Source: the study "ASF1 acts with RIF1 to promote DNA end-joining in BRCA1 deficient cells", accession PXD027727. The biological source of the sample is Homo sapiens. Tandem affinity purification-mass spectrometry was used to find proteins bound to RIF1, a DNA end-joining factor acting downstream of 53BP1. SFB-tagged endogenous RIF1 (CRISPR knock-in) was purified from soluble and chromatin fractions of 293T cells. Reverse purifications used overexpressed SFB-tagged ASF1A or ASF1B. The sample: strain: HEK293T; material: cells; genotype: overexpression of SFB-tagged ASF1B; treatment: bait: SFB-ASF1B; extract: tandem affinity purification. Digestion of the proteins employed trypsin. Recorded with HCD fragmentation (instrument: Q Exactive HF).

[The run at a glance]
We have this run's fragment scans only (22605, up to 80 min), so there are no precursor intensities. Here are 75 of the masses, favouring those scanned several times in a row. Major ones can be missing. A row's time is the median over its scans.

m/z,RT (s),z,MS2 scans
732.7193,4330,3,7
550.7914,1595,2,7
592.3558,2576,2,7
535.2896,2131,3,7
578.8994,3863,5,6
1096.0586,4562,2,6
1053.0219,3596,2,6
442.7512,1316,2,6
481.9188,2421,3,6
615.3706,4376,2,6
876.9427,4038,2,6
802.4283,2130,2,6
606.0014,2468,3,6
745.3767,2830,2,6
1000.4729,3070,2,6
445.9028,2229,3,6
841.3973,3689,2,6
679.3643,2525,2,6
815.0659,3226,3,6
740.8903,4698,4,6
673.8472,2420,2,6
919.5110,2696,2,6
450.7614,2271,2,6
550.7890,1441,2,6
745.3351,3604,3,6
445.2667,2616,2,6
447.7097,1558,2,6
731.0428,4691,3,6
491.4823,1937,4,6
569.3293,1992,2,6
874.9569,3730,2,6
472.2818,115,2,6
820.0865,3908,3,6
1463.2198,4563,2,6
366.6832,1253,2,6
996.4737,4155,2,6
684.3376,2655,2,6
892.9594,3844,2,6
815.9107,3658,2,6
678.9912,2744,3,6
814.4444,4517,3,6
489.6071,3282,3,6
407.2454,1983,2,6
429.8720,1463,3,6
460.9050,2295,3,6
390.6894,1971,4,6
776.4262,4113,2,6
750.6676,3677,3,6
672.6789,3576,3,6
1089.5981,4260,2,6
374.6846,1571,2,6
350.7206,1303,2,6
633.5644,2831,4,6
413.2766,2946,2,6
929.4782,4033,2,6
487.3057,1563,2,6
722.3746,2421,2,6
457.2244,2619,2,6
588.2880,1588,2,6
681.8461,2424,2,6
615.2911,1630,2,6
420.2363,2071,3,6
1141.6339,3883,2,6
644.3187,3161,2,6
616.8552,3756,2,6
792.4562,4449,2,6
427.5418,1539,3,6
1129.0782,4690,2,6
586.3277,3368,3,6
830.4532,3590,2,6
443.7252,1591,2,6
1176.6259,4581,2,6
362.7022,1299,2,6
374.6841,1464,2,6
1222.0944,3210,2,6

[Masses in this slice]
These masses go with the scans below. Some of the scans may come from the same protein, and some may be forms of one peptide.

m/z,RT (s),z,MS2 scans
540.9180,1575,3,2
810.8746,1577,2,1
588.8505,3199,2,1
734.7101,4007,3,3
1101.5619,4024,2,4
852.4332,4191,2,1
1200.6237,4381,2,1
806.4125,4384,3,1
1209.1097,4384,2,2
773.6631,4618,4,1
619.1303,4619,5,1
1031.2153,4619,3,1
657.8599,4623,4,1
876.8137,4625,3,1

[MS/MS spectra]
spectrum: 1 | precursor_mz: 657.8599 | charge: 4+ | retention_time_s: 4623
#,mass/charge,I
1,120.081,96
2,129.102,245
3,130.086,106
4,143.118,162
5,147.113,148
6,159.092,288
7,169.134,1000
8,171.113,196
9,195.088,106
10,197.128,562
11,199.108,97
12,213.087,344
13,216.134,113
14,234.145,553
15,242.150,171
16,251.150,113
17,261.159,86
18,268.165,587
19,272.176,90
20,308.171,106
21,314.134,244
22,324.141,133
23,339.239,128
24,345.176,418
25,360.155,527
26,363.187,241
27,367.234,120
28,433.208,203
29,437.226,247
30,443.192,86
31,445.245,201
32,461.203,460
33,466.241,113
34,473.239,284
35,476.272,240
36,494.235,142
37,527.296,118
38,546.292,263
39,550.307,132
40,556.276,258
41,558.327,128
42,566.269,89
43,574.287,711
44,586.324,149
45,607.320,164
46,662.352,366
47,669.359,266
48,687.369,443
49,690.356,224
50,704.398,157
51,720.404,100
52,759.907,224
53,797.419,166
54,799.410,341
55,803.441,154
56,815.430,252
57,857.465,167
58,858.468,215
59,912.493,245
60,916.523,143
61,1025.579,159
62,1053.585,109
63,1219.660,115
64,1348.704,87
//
Annotated peaks:
169.134,int(VP-CO)
574.287,b5
268.165,int(PVA)
197.128,int(VP)
234.145,y2
360.155,int(PDF)
461.203,b4
687.369,b6
345.176,y3-H2O
662.352,y5
213.087,int(PD)
799.410,y6
159.092,imm W
473.239,int(PDFI)
669.359,b6-H2O
546.292,a5
556.276,b5-H2O
815.430,b7
437.226,int(IHW)
129.102,y1-H2O
912.493,y7
314.134,b3
363.187,y3
476.272,y4
759.907,y13++
433.208,a4
171.113,a2
242.150,int(LQ)
797.419,b7-H2O
1025.579,y8
586.324,int(PDFIL)
147.113,y1
367.234,int(VPVA)
1219.660,y10
216.134,y2-H2O
251.150,int(HI)
195.088,int(GH)
130.086,y1-NH3
308.171,int(GHI)
199.108,b2
120.081,imm F
566.269,int(HWIE)
1348.704,y11
443.192,b4-H2O
261.159,int(FI)
Top hit: TPDFILQVPVAVEGHIIHWIESK [high]
From: CDAN1-interacting nuclease 1 (CDIN1, Q9Y2V0)

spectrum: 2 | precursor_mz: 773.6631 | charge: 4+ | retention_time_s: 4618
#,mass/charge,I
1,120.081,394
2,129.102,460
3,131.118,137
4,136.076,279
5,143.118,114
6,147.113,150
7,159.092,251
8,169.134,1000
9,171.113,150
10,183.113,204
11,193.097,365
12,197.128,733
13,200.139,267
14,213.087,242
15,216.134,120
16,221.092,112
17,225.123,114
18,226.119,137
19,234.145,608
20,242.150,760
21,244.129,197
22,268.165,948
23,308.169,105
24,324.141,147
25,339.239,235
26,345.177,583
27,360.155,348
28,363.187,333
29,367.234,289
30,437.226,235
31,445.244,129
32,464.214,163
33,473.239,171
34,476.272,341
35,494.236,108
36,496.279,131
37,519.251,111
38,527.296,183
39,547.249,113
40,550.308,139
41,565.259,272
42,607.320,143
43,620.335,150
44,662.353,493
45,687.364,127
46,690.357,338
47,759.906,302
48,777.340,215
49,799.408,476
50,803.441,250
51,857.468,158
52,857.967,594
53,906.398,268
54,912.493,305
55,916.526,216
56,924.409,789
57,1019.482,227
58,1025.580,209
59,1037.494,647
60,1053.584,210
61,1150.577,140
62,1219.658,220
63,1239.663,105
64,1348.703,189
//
Against scan 1, this peptide measures about 463.21 Da heavier. The peaks in common include scan 1's y4, y5, y6, y7, y8, y10, y11 and y13++. Shifted by that mass: that scan's b3 to 777.340 (b7 here), b4 to 924.409 (b8 here), b5 to 1037.494 (b9 here), b6 to 1150.577 (b10 here).
Annotated peaks:
169.134,int(VP-CO)
268.165,int(PVA)
924.409,b8
242.150,int(LQ)
197.128,int(VP)
1037.494,b9
234.145,y2
857.967,y15++
345.177,y3-H2O
662.353,y5
799.408,y6
129.102,y1-H2O
120.081,imm F
193.097,a2
360.155,int(PDF)
476.272,y4
363.187,y3
912.493,y7
759.906,y13++
367.234,int(VPVA)
136.076,imm Y
565.259,b5
906.398,b8-H2O
159.092,imm W
213.087,int(PD)
1019.482,b9-H2O
1219.658,y10
777.340,b7
1025.580,y8
244.129,int(DK)
1348.703,y11
473.239,int(PDFI)
464.214,b4
147.113,y1
171.113,int(VA)
1150.577,b10
496.279,int(PVAVE)
216.134,y2-H2O
143.118,int(VA-CO)
547.249,b5-H2O
221.092,b2
519.251,b9++
308.169,int(GHI)
Top hit: GYDKTPDFILQVPVAVEGHIIHWIESK [high]
From: CDAN1-interacting nuclease 1 (CDIN1, Q9Y2V0)

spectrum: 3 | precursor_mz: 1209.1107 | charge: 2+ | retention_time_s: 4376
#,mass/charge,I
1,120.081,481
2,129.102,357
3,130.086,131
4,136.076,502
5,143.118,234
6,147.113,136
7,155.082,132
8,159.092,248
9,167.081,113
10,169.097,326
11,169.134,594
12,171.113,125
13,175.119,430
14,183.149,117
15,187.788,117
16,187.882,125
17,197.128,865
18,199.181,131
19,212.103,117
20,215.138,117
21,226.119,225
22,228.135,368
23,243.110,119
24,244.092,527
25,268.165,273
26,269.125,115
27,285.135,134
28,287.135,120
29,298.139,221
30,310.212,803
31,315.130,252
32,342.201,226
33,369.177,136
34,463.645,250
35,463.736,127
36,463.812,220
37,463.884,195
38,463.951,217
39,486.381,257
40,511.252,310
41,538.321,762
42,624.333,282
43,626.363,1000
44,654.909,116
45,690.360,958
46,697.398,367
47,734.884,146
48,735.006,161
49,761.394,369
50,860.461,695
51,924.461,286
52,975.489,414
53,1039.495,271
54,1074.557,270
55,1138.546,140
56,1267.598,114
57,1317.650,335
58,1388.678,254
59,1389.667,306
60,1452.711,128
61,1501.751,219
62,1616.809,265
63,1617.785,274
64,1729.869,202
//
Annotated peaks:
626.363,y6-CH4SO
690.360,y6
310.212,int(PVL)
538.321,int(PVLLD)
860.461,y8-CH4SO
244.092,b3
136.076,imm Y
175.119,y1
975.489,y9-CH4SO
761.394,y7
697.398,y7-CH4SO
1317.650,y12-CH4SO
511.252,b6
924.461,y8
624.333,b7
268.165,int(APV)
1039.495,y9
1074.557,y10-CH4SO
1388.678,y13-CH4SO
315.130,b4
342.201,int(LLD)
1729.869,y16-CH4SO
1138.546,y10
287.135,a4
1267.598,y11
Top hit: N(deam)GAAPVLLDLANEVDYAPSLM(ox)AR [medium]; alternatively N(deam)GAAPVLLDLANEVDYAP(ox)SLMAR [very low]
The site of the modification is ambiguous.
From: CDAN1-interacting nuclease 1 (CDIN1, Q9Y2V0)

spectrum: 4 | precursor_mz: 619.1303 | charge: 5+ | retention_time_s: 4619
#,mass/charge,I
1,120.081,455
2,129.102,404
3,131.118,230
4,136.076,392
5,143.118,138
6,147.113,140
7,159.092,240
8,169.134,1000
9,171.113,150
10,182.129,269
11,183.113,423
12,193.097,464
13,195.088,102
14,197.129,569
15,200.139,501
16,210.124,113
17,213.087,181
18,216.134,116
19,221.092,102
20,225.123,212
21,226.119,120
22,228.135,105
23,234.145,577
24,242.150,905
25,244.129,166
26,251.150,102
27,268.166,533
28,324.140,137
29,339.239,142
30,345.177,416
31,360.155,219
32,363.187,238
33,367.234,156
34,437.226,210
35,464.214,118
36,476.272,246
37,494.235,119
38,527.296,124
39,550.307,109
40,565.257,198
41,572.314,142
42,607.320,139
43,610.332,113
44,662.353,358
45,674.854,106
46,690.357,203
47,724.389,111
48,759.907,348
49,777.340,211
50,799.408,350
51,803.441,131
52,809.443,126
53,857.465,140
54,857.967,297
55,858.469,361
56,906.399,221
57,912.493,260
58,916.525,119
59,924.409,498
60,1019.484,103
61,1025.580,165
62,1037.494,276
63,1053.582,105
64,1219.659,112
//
Same neutral mass as scan 2, in a different charge state and at about the same time. Recurring here: scan 2's y4, y5, y6, y7, y8, y10, y13++ and y15++.
Annotated peaks:
169.134,int(VP-CO)
242.150,int(LQ)
234.145,y2
197.129,int(VP)
268.166,int(PVA)
200.139,int(QV-CO)
924.409,b8
193.097,a2
120.081,imm F
345.177,y3-H2O
129.102,y1-H2O
136.076,imm Y
858.469,y15++ M+1
662.353,y5
799.408,y6
759.907,y13++
857.967,y15++
1037.494,b9
912.493,y7
476.272,y4
159.092,imm W
363.187,y3
906.399,b8-H2O
360.155,int(PDF)
777.340,b7
565.257,b5
213.087,int(PD)
244.129,int(DK)
1025.580,y8
367.234,int(VPVA)
171.113,int(VA)
572.314,y15+++
147.113,y1
143.118,int(VA-CO)
809.443,y14++
464.214,b4
216.134,y2-H2O
610.332,y10++
1219.659,y10
724.389,y12++
674.854,y11++
228.135,int(QV)
1019.484,b9-H2O
251.150,int(HI)
195.088,int(GH)
221.092,b2
Top hit: GYDKTPDFILQVPVAVEGHIIHWIESK [high]
From: CDAN1-interacting nuclease 1 (CDIN1, Q9Y2V0)

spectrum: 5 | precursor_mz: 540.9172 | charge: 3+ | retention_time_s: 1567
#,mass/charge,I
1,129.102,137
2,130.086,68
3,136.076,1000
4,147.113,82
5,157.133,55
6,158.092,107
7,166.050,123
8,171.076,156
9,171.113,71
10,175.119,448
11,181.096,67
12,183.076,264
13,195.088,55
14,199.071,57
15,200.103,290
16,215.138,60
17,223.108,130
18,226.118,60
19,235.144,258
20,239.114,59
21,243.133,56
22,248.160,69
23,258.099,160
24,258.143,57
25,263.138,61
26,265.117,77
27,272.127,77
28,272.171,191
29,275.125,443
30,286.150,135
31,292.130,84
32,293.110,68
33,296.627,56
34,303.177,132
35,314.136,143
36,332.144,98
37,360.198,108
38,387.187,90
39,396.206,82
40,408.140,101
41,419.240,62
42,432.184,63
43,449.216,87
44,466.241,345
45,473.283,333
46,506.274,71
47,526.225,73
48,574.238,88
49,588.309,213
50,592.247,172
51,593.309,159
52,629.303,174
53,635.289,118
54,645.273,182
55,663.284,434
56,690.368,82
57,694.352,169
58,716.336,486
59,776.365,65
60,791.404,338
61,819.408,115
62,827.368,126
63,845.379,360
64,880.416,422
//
Annotated peaks:
136.076,imm Y
716.336,y5
175.119,y1
275.125,b2
663.284,b6
845.379,y6
466.241,y3
645.273,b6-H2O
629.303,y4
592.247,b5
286.150,y2-NH3
303.177,y2
827.368,y6-H2O
635.289,a6
158.092,y1-NH3
332.144,b6++
574.238,b5-H2O
449.216,y3-NH3
292.130,int(YQ)
776.365,b7
215.138,int(IE-CO)
239.114,int(HT)
296.627,b5++
243.133,int(IE)
Top hit: HHTSEAIESYYQR [high]
From: CDAN1-interacting nuclease 1 (CDIN1, Q9Y2V0)

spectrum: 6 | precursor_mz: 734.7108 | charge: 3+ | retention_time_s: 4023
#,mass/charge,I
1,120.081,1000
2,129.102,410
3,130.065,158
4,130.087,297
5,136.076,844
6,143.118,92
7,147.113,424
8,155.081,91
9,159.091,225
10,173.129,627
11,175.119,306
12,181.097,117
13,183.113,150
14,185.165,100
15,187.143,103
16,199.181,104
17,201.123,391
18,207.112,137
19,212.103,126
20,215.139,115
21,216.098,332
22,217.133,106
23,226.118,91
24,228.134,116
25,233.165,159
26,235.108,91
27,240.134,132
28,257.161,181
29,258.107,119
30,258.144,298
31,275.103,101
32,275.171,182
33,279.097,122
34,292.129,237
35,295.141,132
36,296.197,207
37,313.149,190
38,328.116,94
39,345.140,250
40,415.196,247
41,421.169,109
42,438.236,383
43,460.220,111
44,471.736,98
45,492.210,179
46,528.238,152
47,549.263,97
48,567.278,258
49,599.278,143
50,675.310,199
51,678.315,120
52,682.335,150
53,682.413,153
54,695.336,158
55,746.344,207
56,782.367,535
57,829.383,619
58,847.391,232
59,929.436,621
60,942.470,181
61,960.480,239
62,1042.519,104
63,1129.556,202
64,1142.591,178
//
Annotated peaks:
120.081,imm F
136.076,imm Y
173.129,int(LS-CO)
929.436,y7
829.383,b8-H2O
782.367,y6
147.113,y1
129.102,y1-H2O
201.123,int(LS)
438.236,y3
216.098,int(SQ)
258.144,y2-NH3
130.087,y1-NH3
567.278,y4
345.140,int(SQE)
415.196,int(QSQA)
960.480,b9
292.129,int(YQ)
847.391,b8
746.344,b7
1129.556,y9
675.310,b6
313.149,int(PSQ)
275.171,y2
942.470,b9-H2O
257.161,y2-H2O
492.210,int(FSQE)
1142.591,b11-H2O
695.336,y5
528.238,int(PSQSQ)
183.113,int(LS-H2O)
599.278,int(PSQSQA)
207.112,int(FS-CO)
295.141,int(PSQ-H2O)
678.315,y5-NH3
258.107,int(QE)
215.139,int(TL)
460.220,b4
421.169,int(QEY)
217.133,a2
1042.519,y8
187.143,int(TL-CO)
549.263,y4-H2O
235.108,int(FS)
Top hit: FPSQSQATLLSIFSQEYQK [high]
From: CDAN1-interacting nuclease 1 (CDIN1, Q9Y2V0)

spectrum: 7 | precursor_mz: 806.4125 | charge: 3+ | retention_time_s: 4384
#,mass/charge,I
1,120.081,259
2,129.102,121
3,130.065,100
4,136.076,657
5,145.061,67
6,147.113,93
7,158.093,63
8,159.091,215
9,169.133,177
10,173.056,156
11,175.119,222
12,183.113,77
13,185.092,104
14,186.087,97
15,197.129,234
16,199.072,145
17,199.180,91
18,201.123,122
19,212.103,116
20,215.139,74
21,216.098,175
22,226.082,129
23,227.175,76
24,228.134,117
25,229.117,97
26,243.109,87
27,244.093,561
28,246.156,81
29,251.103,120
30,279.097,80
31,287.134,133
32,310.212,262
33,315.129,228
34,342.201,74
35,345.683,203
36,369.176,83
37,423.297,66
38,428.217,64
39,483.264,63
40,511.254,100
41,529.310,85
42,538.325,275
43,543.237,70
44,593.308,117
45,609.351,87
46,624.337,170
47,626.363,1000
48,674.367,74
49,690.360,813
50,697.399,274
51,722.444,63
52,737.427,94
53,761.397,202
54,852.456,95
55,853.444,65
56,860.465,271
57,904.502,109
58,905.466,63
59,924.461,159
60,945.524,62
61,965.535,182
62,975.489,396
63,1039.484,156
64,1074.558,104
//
Annotated peaks:
626.363,y6-CH4SO
690.360,y6
136.076,imm Y
244.093,b3
975.489,y9-CH4SO
538.325,int(PVLLD)
697.399,y7-CH4SO
860.465,y8-CH4SO
310.212,int(PVL)
197.129,int(PV)
315.129,b4
175.119,y1
345.683,y6++
761.397,y7
965.535,b10
169.133,int(PV-CO)
216.098,a3
624.337,b7
924.461,y8
1039.484,y9
173.056,b2
287.134,a4
226.082,b3-H2O
201.123,int(SL)
251.103,int(DY-CO)
593.308,y5
1074.558,y10-CH4SO
185.092,int(PS)
511.254,b6
229.117,int(LD)
186.087,int(AN)
852.456,b9
737.427,b8
199.180,int(LL-CO)
529.310,y5-CH4SO
246.156,y2
279.097,int(DY)
183.113,int(SL-H2O)
227.175,int(LL)
342.201,int(LLD)
145.061,a2
423.297,int(PVLL)
428.217,int(LANE)
158.093,y1-NH3
Top hit: N(deam)GAAPVLLDLANEVDYAPSLM(ox)AR [fairly high]
From: CDAN1-interacting nuclease 1 (CDIN1, Q9Y2V0)

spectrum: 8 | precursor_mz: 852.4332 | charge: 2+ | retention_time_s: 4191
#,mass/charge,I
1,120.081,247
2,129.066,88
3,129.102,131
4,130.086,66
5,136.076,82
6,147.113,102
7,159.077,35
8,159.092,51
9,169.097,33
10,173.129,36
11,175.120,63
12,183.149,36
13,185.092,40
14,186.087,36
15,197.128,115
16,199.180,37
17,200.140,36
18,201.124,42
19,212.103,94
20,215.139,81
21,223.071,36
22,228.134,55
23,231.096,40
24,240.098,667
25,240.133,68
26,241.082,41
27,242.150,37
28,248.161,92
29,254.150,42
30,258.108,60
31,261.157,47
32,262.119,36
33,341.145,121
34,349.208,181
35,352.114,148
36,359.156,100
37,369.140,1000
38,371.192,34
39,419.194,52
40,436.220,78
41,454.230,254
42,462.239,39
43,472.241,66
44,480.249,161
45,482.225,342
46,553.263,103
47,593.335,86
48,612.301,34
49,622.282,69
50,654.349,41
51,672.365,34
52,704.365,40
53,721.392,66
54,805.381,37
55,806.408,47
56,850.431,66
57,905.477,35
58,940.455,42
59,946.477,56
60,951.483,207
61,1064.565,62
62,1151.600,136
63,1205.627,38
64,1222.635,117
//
Annotated peaks:
369.140,b3
240.098,b2
482.225,b4
454.230,a4
951.483,y8
349.208,y3
480.249,y4
352.114,b3-NH3
1151.600,y10
129.102,y1-H2O
341.145,a3
1222.635,y11
197.128,int(IT-H2O)
553.263,b5
147.113,y1
359.156,int(TEQ)
212.103,a2
248.161,y2
593.335,y5
215.139,int(IT)
622.282,b6-H2O
721.392,y6
850.431,y7
130.086,y1-NH3
472.241,int(ITEQ)
1064.565,y9
258.108,int(QE)
201.124,int(SI)
231.096,int(TE)
704.365,y6-NH3
462.239,y4-H2O
242.150,int(QL)
173.129,int(SI-CO)
223.071,b2-NH3
159.077,int(AS)
371.192,int(QEI)
Top hit: (pyro)-QQEIASITEQLMTTK [high]
From: Telomere-associated protein RIF1 (RIF1, Q5UIP0)

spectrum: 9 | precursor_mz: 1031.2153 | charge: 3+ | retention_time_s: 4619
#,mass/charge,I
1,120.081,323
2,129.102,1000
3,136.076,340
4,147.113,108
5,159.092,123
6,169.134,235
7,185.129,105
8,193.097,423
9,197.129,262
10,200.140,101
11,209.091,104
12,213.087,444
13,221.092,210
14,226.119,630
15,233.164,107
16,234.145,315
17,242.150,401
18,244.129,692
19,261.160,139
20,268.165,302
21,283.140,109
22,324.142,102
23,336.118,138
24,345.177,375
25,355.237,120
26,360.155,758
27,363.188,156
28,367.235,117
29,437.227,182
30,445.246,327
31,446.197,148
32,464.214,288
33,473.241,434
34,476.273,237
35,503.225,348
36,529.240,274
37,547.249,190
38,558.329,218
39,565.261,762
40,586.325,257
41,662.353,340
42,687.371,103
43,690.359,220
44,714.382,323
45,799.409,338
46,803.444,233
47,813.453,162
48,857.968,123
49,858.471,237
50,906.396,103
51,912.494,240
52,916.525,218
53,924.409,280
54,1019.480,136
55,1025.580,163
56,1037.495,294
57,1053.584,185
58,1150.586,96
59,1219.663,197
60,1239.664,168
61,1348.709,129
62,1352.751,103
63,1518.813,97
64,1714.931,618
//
The same neutral mass as scan 2, at another charge and at about the same time. The peaks in common include scan 2's y4, y5, y6, y7, y8, y10, y11 and y15++.
Annotated peaks:
129.102,y1-H2O
565.261,b5
360.155,int(PDF)
244.129,int(DK)
1714.931,y15
213.087,int(PD)
473.241,int(PDFI)
193.097,a2
242.150,int(LQ)
345.177,y3-H2O
662.353,y5
136.076,imm Y
799.409,y6
714.382,int(PDFILQ)
120.081,imm F
234.145,y2
268.165,int(PVA)
1037.495,b9
464.214,b4
924.409,b8
197.129,int(VP)
586.325,int(PDFIL)
912.494,y7
858.471,y15++ M+1
476.273,y4
169.134,int(VP-CO)
221.092,b2
1219.663,y10
547.249,b5-H2O
437.227,int(IHW)
1025.580,y8
363.188,y3
261.160,int(FI)
336.118,b3
1019.480,b9-H2O
1348.709,y11
857.968,y15++
159.092,imm W
355.237,int(ILQ)
367.235,int(VPVA)
147.113,y1
233.164,int(FI-CO)
906.396,b8-H2O
1518.813,y13
1150.586,b10
Top hit: GYDKTPDFILQVPVAVEGHIIHWIESK [high]
From: CDAN1-interacting nuclease 1 (CDIN1, Q9Y2V0)

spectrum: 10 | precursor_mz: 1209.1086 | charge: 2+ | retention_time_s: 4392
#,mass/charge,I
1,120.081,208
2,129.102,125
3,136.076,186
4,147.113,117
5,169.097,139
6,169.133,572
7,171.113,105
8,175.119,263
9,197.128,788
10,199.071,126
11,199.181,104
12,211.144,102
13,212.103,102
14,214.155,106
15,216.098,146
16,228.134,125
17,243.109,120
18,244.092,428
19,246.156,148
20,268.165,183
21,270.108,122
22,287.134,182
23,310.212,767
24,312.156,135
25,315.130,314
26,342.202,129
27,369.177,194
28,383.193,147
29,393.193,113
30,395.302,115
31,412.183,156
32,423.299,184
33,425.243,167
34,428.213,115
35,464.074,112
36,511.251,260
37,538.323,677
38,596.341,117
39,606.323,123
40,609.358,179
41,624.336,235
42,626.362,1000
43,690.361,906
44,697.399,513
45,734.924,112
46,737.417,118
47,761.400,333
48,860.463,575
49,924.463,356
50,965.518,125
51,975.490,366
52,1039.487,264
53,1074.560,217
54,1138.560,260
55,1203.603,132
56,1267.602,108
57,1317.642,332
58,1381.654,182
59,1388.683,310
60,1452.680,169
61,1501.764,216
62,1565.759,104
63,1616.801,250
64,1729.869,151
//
Same neutral mass as scan 7, in a different charge state and at about the same time. Recurring here: scan 7's b8, b10, y1, y2, y6, y7, y8 and y9.
Annotated peaks:
626.362,y6-CH4SO
690.361,y6
310.212,int(PVL)
538.323,int(PVLLD)
860.463,y8-CH4SO
697.399,y7-CH4SO
244.092,b3
975.490,y9-CH4SO
924.463,y8
761.400,y7
1317.642,y12-CH4SO
315.130,b4
1388.683,y13-CH4SO
1039.487,y9
175.119,y1
511.251,b6
1138.560,y10
1616.801,y15-CH4SO
624.336,b7
1074.560,y10-CH4SO
1501.764,y14-CH4SO
136.076,imm Y
423.299,int(PVLL)
268.165,int(APV)
287.134,a4
1381.654,y12
1452.680,y13
412.183,b5
1729.869,y16-CH4SO
246.156,y2
216.098,a3
1203.603,y11-CH4SO
342.202,int(LLD)
965.518,b10
606.323,b7-H2O
737.417,b8
596.341,a7
428.213,int(LANE)
393.193,y3
1267.602,y11
1565.759,y14
Top hit: N(deam)GAAPVLLDLANEVDYAPSLM(ox)AR [high]
From: CDAN1-interacting nuclease 1 (CDIN1, Q9Y2V0)

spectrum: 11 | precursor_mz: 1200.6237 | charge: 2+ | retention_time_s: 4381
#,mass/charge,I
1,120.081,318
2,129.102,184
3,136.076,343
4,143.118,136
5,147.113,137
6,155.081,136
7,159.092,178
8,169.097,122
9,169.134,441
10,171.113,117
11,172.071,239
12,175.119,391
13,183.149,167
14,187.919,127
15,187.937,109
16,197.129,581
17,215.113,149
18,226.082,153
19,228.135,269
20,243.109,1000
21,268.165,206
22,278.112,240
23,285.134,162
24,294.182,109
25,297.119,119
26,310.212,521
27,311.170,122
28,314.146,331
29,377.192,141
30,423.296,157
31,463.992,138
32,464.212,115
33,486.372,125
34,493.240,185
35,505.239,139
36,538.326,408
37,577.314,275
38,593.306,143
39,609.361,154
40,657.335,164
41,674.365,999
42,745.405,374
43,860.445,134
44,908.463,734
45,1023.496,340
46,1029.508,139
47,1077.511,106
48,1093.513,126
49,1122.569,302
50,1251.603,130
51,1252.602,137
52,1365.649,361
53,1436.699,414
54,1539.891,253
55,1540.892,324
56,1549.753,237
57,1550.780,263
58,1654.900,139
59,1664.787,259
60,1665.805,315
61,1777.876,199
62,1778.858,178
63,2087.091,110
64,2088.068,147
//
Annotated peaks:
243.109,b3
674.365,y6
908.463,y8
197.129,int(PV)
310.212,int(PVL)
169.134,int(PV-CO)
1436.699,y13
538.326,int(PVLLD)
175.119,y1
745.405,y7
1365.649,y12
136.076,imm Y
1023.496,y9
314.146,b4
1122.569,y10
577.314,y5
1664.787,y15
172.071,b2
1549.753,y14
268.165,int(APV)
1777.876,y16
493.240,b6-NH3
657.335,y6-NH3
423.296,int(PVLL)
226.082,b3-NH3
215.113,a3
377.192,y3
1252.602,y11 M+1
1251.603,y11
169.097,int(AP)
297.119,b4-NH3
2087.091,y19
Top hit: NGAAPVLLDLANEVDYAPSLMAR [high]
From: CDAN1-interacting nuclease 1 (CDIN1, Q9Y2V0)

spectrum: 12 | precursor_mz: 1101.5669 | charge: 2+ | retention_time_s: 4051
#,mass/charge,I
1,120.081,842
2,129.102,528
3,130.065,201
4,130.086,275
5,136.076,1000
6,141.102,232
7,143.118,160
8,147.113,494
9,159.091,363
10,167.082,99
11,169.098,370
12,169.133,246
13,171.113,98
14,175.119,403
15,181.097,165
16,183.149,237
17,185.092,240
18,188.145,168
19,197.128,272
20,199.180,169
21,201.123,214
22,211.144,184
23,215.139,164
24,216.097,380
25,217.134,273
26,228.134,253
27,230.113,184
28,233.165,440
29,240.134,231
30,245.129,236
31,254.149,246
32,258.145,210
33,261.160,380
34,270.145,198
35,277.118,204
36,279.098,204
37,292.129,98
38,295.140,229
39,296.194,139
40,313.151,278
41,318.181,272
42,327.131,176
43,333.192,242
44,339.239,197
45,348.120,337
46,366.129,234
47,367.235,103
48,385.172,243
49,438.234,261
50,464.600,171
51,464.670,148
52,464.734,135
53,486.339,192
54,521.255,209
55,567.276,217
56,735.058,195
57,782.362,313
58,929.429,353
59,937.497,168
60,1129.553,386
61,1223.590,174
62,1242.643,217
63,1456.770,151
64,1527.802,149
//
The same neutral mass as scan 6, at another charge and at about the same time. The peaks in common include scan 6's y1, y3, y4, y6, y7 and y9.
Annotated peaks:
136.076,imm Y
120.081,imm F
129.102,y1-H2O
147.113,y1
1129.553,y9
929.429,y7
782.362,y6
313.151,int(PSQ)
130.086,y1-NH3
217.134,a2
438.234,y3
245.129,b2
295.140,int(PSQ-H2O)
1242.643,y10
567.276,y4
258.145,y2-NH3
1456.770,y12
1527.802,y13
Top hit: FPSQSQATLLSIFSQEYQK [high]
From: CDAN1-interacting nuclease 1 (CDIN1, Q9Y2V0)

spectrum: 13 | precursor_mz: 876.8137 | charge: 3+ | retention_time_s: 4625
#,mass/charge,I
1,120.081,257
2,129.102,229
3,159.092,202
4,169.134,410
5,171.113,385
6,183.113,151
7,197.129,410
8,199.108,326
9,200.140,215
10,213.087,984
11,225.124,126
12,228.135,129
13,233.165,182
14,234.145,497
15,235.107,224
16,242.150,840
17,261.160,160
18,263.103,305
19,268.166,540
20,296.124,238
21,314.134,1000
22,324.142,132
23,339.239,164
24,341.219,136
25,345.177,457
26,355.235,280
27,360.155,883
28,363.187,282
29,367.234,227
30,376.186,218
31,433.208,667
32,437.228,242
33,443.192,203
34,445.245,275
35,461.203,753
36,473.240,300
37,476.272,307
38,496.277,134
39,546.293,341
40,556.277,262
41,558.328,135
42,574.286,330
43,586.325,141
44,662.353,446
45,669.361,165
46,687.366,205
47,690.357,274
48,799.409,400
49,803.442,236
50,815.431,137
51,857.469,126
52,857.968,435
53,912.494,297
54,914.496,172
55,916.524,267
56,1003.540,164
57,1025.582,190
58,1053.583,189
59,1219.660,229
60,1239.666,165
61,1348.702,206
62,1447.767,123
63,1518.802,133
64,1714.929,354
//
The same neutral mass as scan 1, at another charge and at about the same time. The peaks in common include that scan's y3, y4, y5, y6, y7, y8, y10 and y11.
Annotated peaks:
314.134,b3
213.087,int(PD)
360.155,int(PDF)
242.150,int(LQ)
461.203,b4
433.208,a4
268.166,int(PVA)
234.145,y2
345.177,y3-H2O
662.353,y5
857.968,y15++
197.129,int(VP)
169.134,int(VP-CO)
799.409,y6
171.113,a2
1714.929,y15
546.293,a5
574.286,b5
199.108,b2
476.272,y4
263.103,int(DF)
473.240,int(PDFI)
912.494,y7
363.187,y3
355.235,int(ILQ)
556.277,b5-H2O
120.081,imm F
437.228,int(IHW)
296.124,b3-H2O
1219.660,y10
129.102,y1-H2O
367.234,int(VPVA)
235.107,int(DF-CO)
376.186,int(DFI)
200.140,int(QV-CO)
1348.702,y11
687.366,b6
443.192,b4-H2O
159.092,imm W
1025.582,y8
233.165,int(FI-CO)
914.496,b8
669.361,b6-H2O
261.160,int(FI)
586.325,int(PDFIL)
815.431,b7
341.219,int(LQV)
496.277,int(PVAVE)
1518.802,y13
228.135,int(QV)
1447.767,y12
Top hit: TPDFILQVPVAVEGHIIHWIESK [high]
From: CDAN1-interacting nuclease 1 (CDIN1, Q9Y2V0)

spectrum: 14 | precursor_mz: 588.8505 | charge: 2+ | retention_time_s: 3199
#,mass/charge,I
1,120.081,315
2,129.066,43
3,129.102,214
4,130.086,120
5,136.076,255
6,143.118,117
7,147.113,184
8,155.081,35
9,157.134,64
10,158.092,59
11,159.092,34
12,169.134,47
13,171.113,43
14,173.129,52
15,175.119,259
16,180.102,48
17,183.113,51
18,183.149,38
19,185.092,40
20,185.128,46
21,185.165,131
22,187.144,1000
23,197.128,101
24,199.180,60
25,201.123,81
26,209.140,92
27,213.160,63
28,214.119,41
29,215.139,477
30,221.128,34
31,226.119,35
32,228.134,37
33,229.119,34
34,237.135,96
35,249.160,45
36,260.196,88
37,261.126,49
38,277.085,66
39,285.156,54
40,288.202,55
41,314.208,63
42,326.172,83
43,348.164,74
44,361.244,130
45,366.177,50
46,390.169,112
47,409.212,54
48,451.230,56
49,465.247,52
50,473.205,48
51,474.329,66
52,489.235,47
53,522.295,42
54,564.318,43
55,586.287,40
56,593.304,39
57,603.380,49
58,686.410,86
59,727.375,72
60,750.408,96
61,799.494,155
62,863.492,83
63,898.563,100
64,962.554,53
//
Annotated peaks:
187.144,a2
215.139,b2
129.102,y1-H2O
147.113,y1
799.494,y7-CH4SO
361.244,y3
130.086,y1-NH3
390.169,int(LM(ox)E)
197.128,b2-H2O
898.563,y8-CH4SO
750.408,y6
260.196,y2
686.410,y6-CH4SO
863.492,y7
474.329,y4
314.208,b3
962.554,y8
489.235,int(VLM(ox)E)
Top hit: TLVLM(ox)EITIK [high]
From: Telomere-associated protein RIF1 (RIF1, Q5UIP0)

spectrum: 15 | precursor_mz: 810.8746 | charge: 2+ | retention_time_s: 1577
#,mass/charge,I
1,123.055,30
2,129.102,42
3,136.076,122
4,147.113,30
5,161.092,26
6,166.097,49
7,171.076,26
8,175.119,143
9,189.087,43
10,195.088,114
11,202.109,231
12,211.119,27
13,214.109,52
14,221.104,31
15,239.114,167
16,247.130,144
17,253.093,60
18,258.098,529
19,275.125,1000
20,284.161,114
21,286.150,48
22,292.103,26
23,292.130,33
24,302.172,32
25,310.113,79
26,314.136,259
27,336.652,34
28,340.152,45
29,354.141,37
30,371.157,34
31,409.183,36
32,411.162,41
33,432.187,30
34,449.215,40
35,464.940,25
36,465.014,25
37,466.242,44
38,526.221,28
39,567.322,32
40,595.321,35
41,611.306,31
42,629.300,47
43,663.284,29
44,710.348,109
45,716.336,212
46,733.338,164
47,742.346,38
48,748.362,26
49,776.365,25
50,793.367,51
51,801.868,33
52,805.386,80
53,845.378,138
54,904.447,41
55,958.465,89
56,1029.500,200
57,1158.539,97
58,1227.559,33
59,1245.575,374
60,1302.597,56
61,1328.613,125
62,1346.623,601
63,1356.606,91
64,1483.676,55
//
The same neutral mass as scan 5, at another charge and at about the same time. Recurring here: that scan's b2, b6, b7, y1, y3, y4, y5 and y6.
Annotated peaks:
275.125,b2
1346.623,y11
1245.575,y10
716.336,y5
1029.500,y8
239.114,int(HT)
733.338,y12-H2O++
247.130,a2
175.119,y1
845.378,y6
1328.613,y11-H2O
136.076,imm Y
1158.539,y9
958.465,y7
1483.676,y12
286.150,y2-NH3
629.300,y4
466.242,y3
189.087,int(TS)
449.215,y3-NH3
742.346,y12++
1227.559,y10-H2O
801.868,p-H2O++
292.130,int(YQ)
221.104,int(HT-H2O)
663.284,b6
211.119,int(HT-CO)
171.076,int(TS-H2O)
161.092,int(TS-CO)
776.365,b7
Top hit: HHTSEAIESYYQR [high]
From: CDAN1-interacting nuclease 1 (CDIN1, Q9Y2V0)

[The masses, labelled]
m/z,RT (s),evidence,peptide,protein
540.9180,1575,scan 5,HHTSEAIESYYQR,CDIN1
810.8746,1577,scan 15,HHTSEAIESYYQR,CDIN1
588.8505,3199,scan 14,TLVLM(ox)EITIK,RIF1
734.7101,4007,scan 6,FPSQSQATLLSIFSQEYQK,CDIN1
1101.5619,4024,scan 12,FPSQSQATLLSIFSQEYQK,CDIN1
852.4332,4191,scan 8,(pyro)-QQEIASITEQLMTTK,RIF1
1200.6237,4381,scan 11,NGAAPVLLDLANEVDYAPSLMAR,CDIN1
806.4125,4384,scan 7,N(deam)GAAPVLLDLANEVDYAPSLM(ox)AR,CDIN1
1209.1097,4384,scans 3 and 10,N(deam)GAAPVLLDLANEVDYAPSLM(ox)AR,CDIN1
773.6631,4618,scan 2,GYDKTPDFILQVPVAVEGHIIHWIESK,CDIN1
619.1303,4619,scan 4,GYDKTPDFILQVPVAVEGHIIHWIESK,CDIN1
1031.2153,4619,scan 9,GYDKTPDFILQVPVAVEGHIIHWIESK,CDIN1
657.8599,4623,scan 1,TPDFILQVPVAVEGHIIHWIESK,CDIN1
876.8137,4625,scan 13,TPDFILQVPVAVEGHIIHWIESK,CDIN1

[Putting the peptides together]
- Scans 1, 2, 3, 4, 5, 6, 7, 9, 10, 11, 12, 13 and 15: 5 peptides of CDAN1-interacting nuclease 1 (CDIN1, Q9Y2V0). These scans cover residues 32-50, 59-71, 79-101 and 190-216 of its 281 residues.
- Scans 8 and 14: 2 peptides of Telomere-associated protein RIF1 (RIF1, Q5UIP0). These scans cover residues 218-232 and 548-557 of its 2472 residues.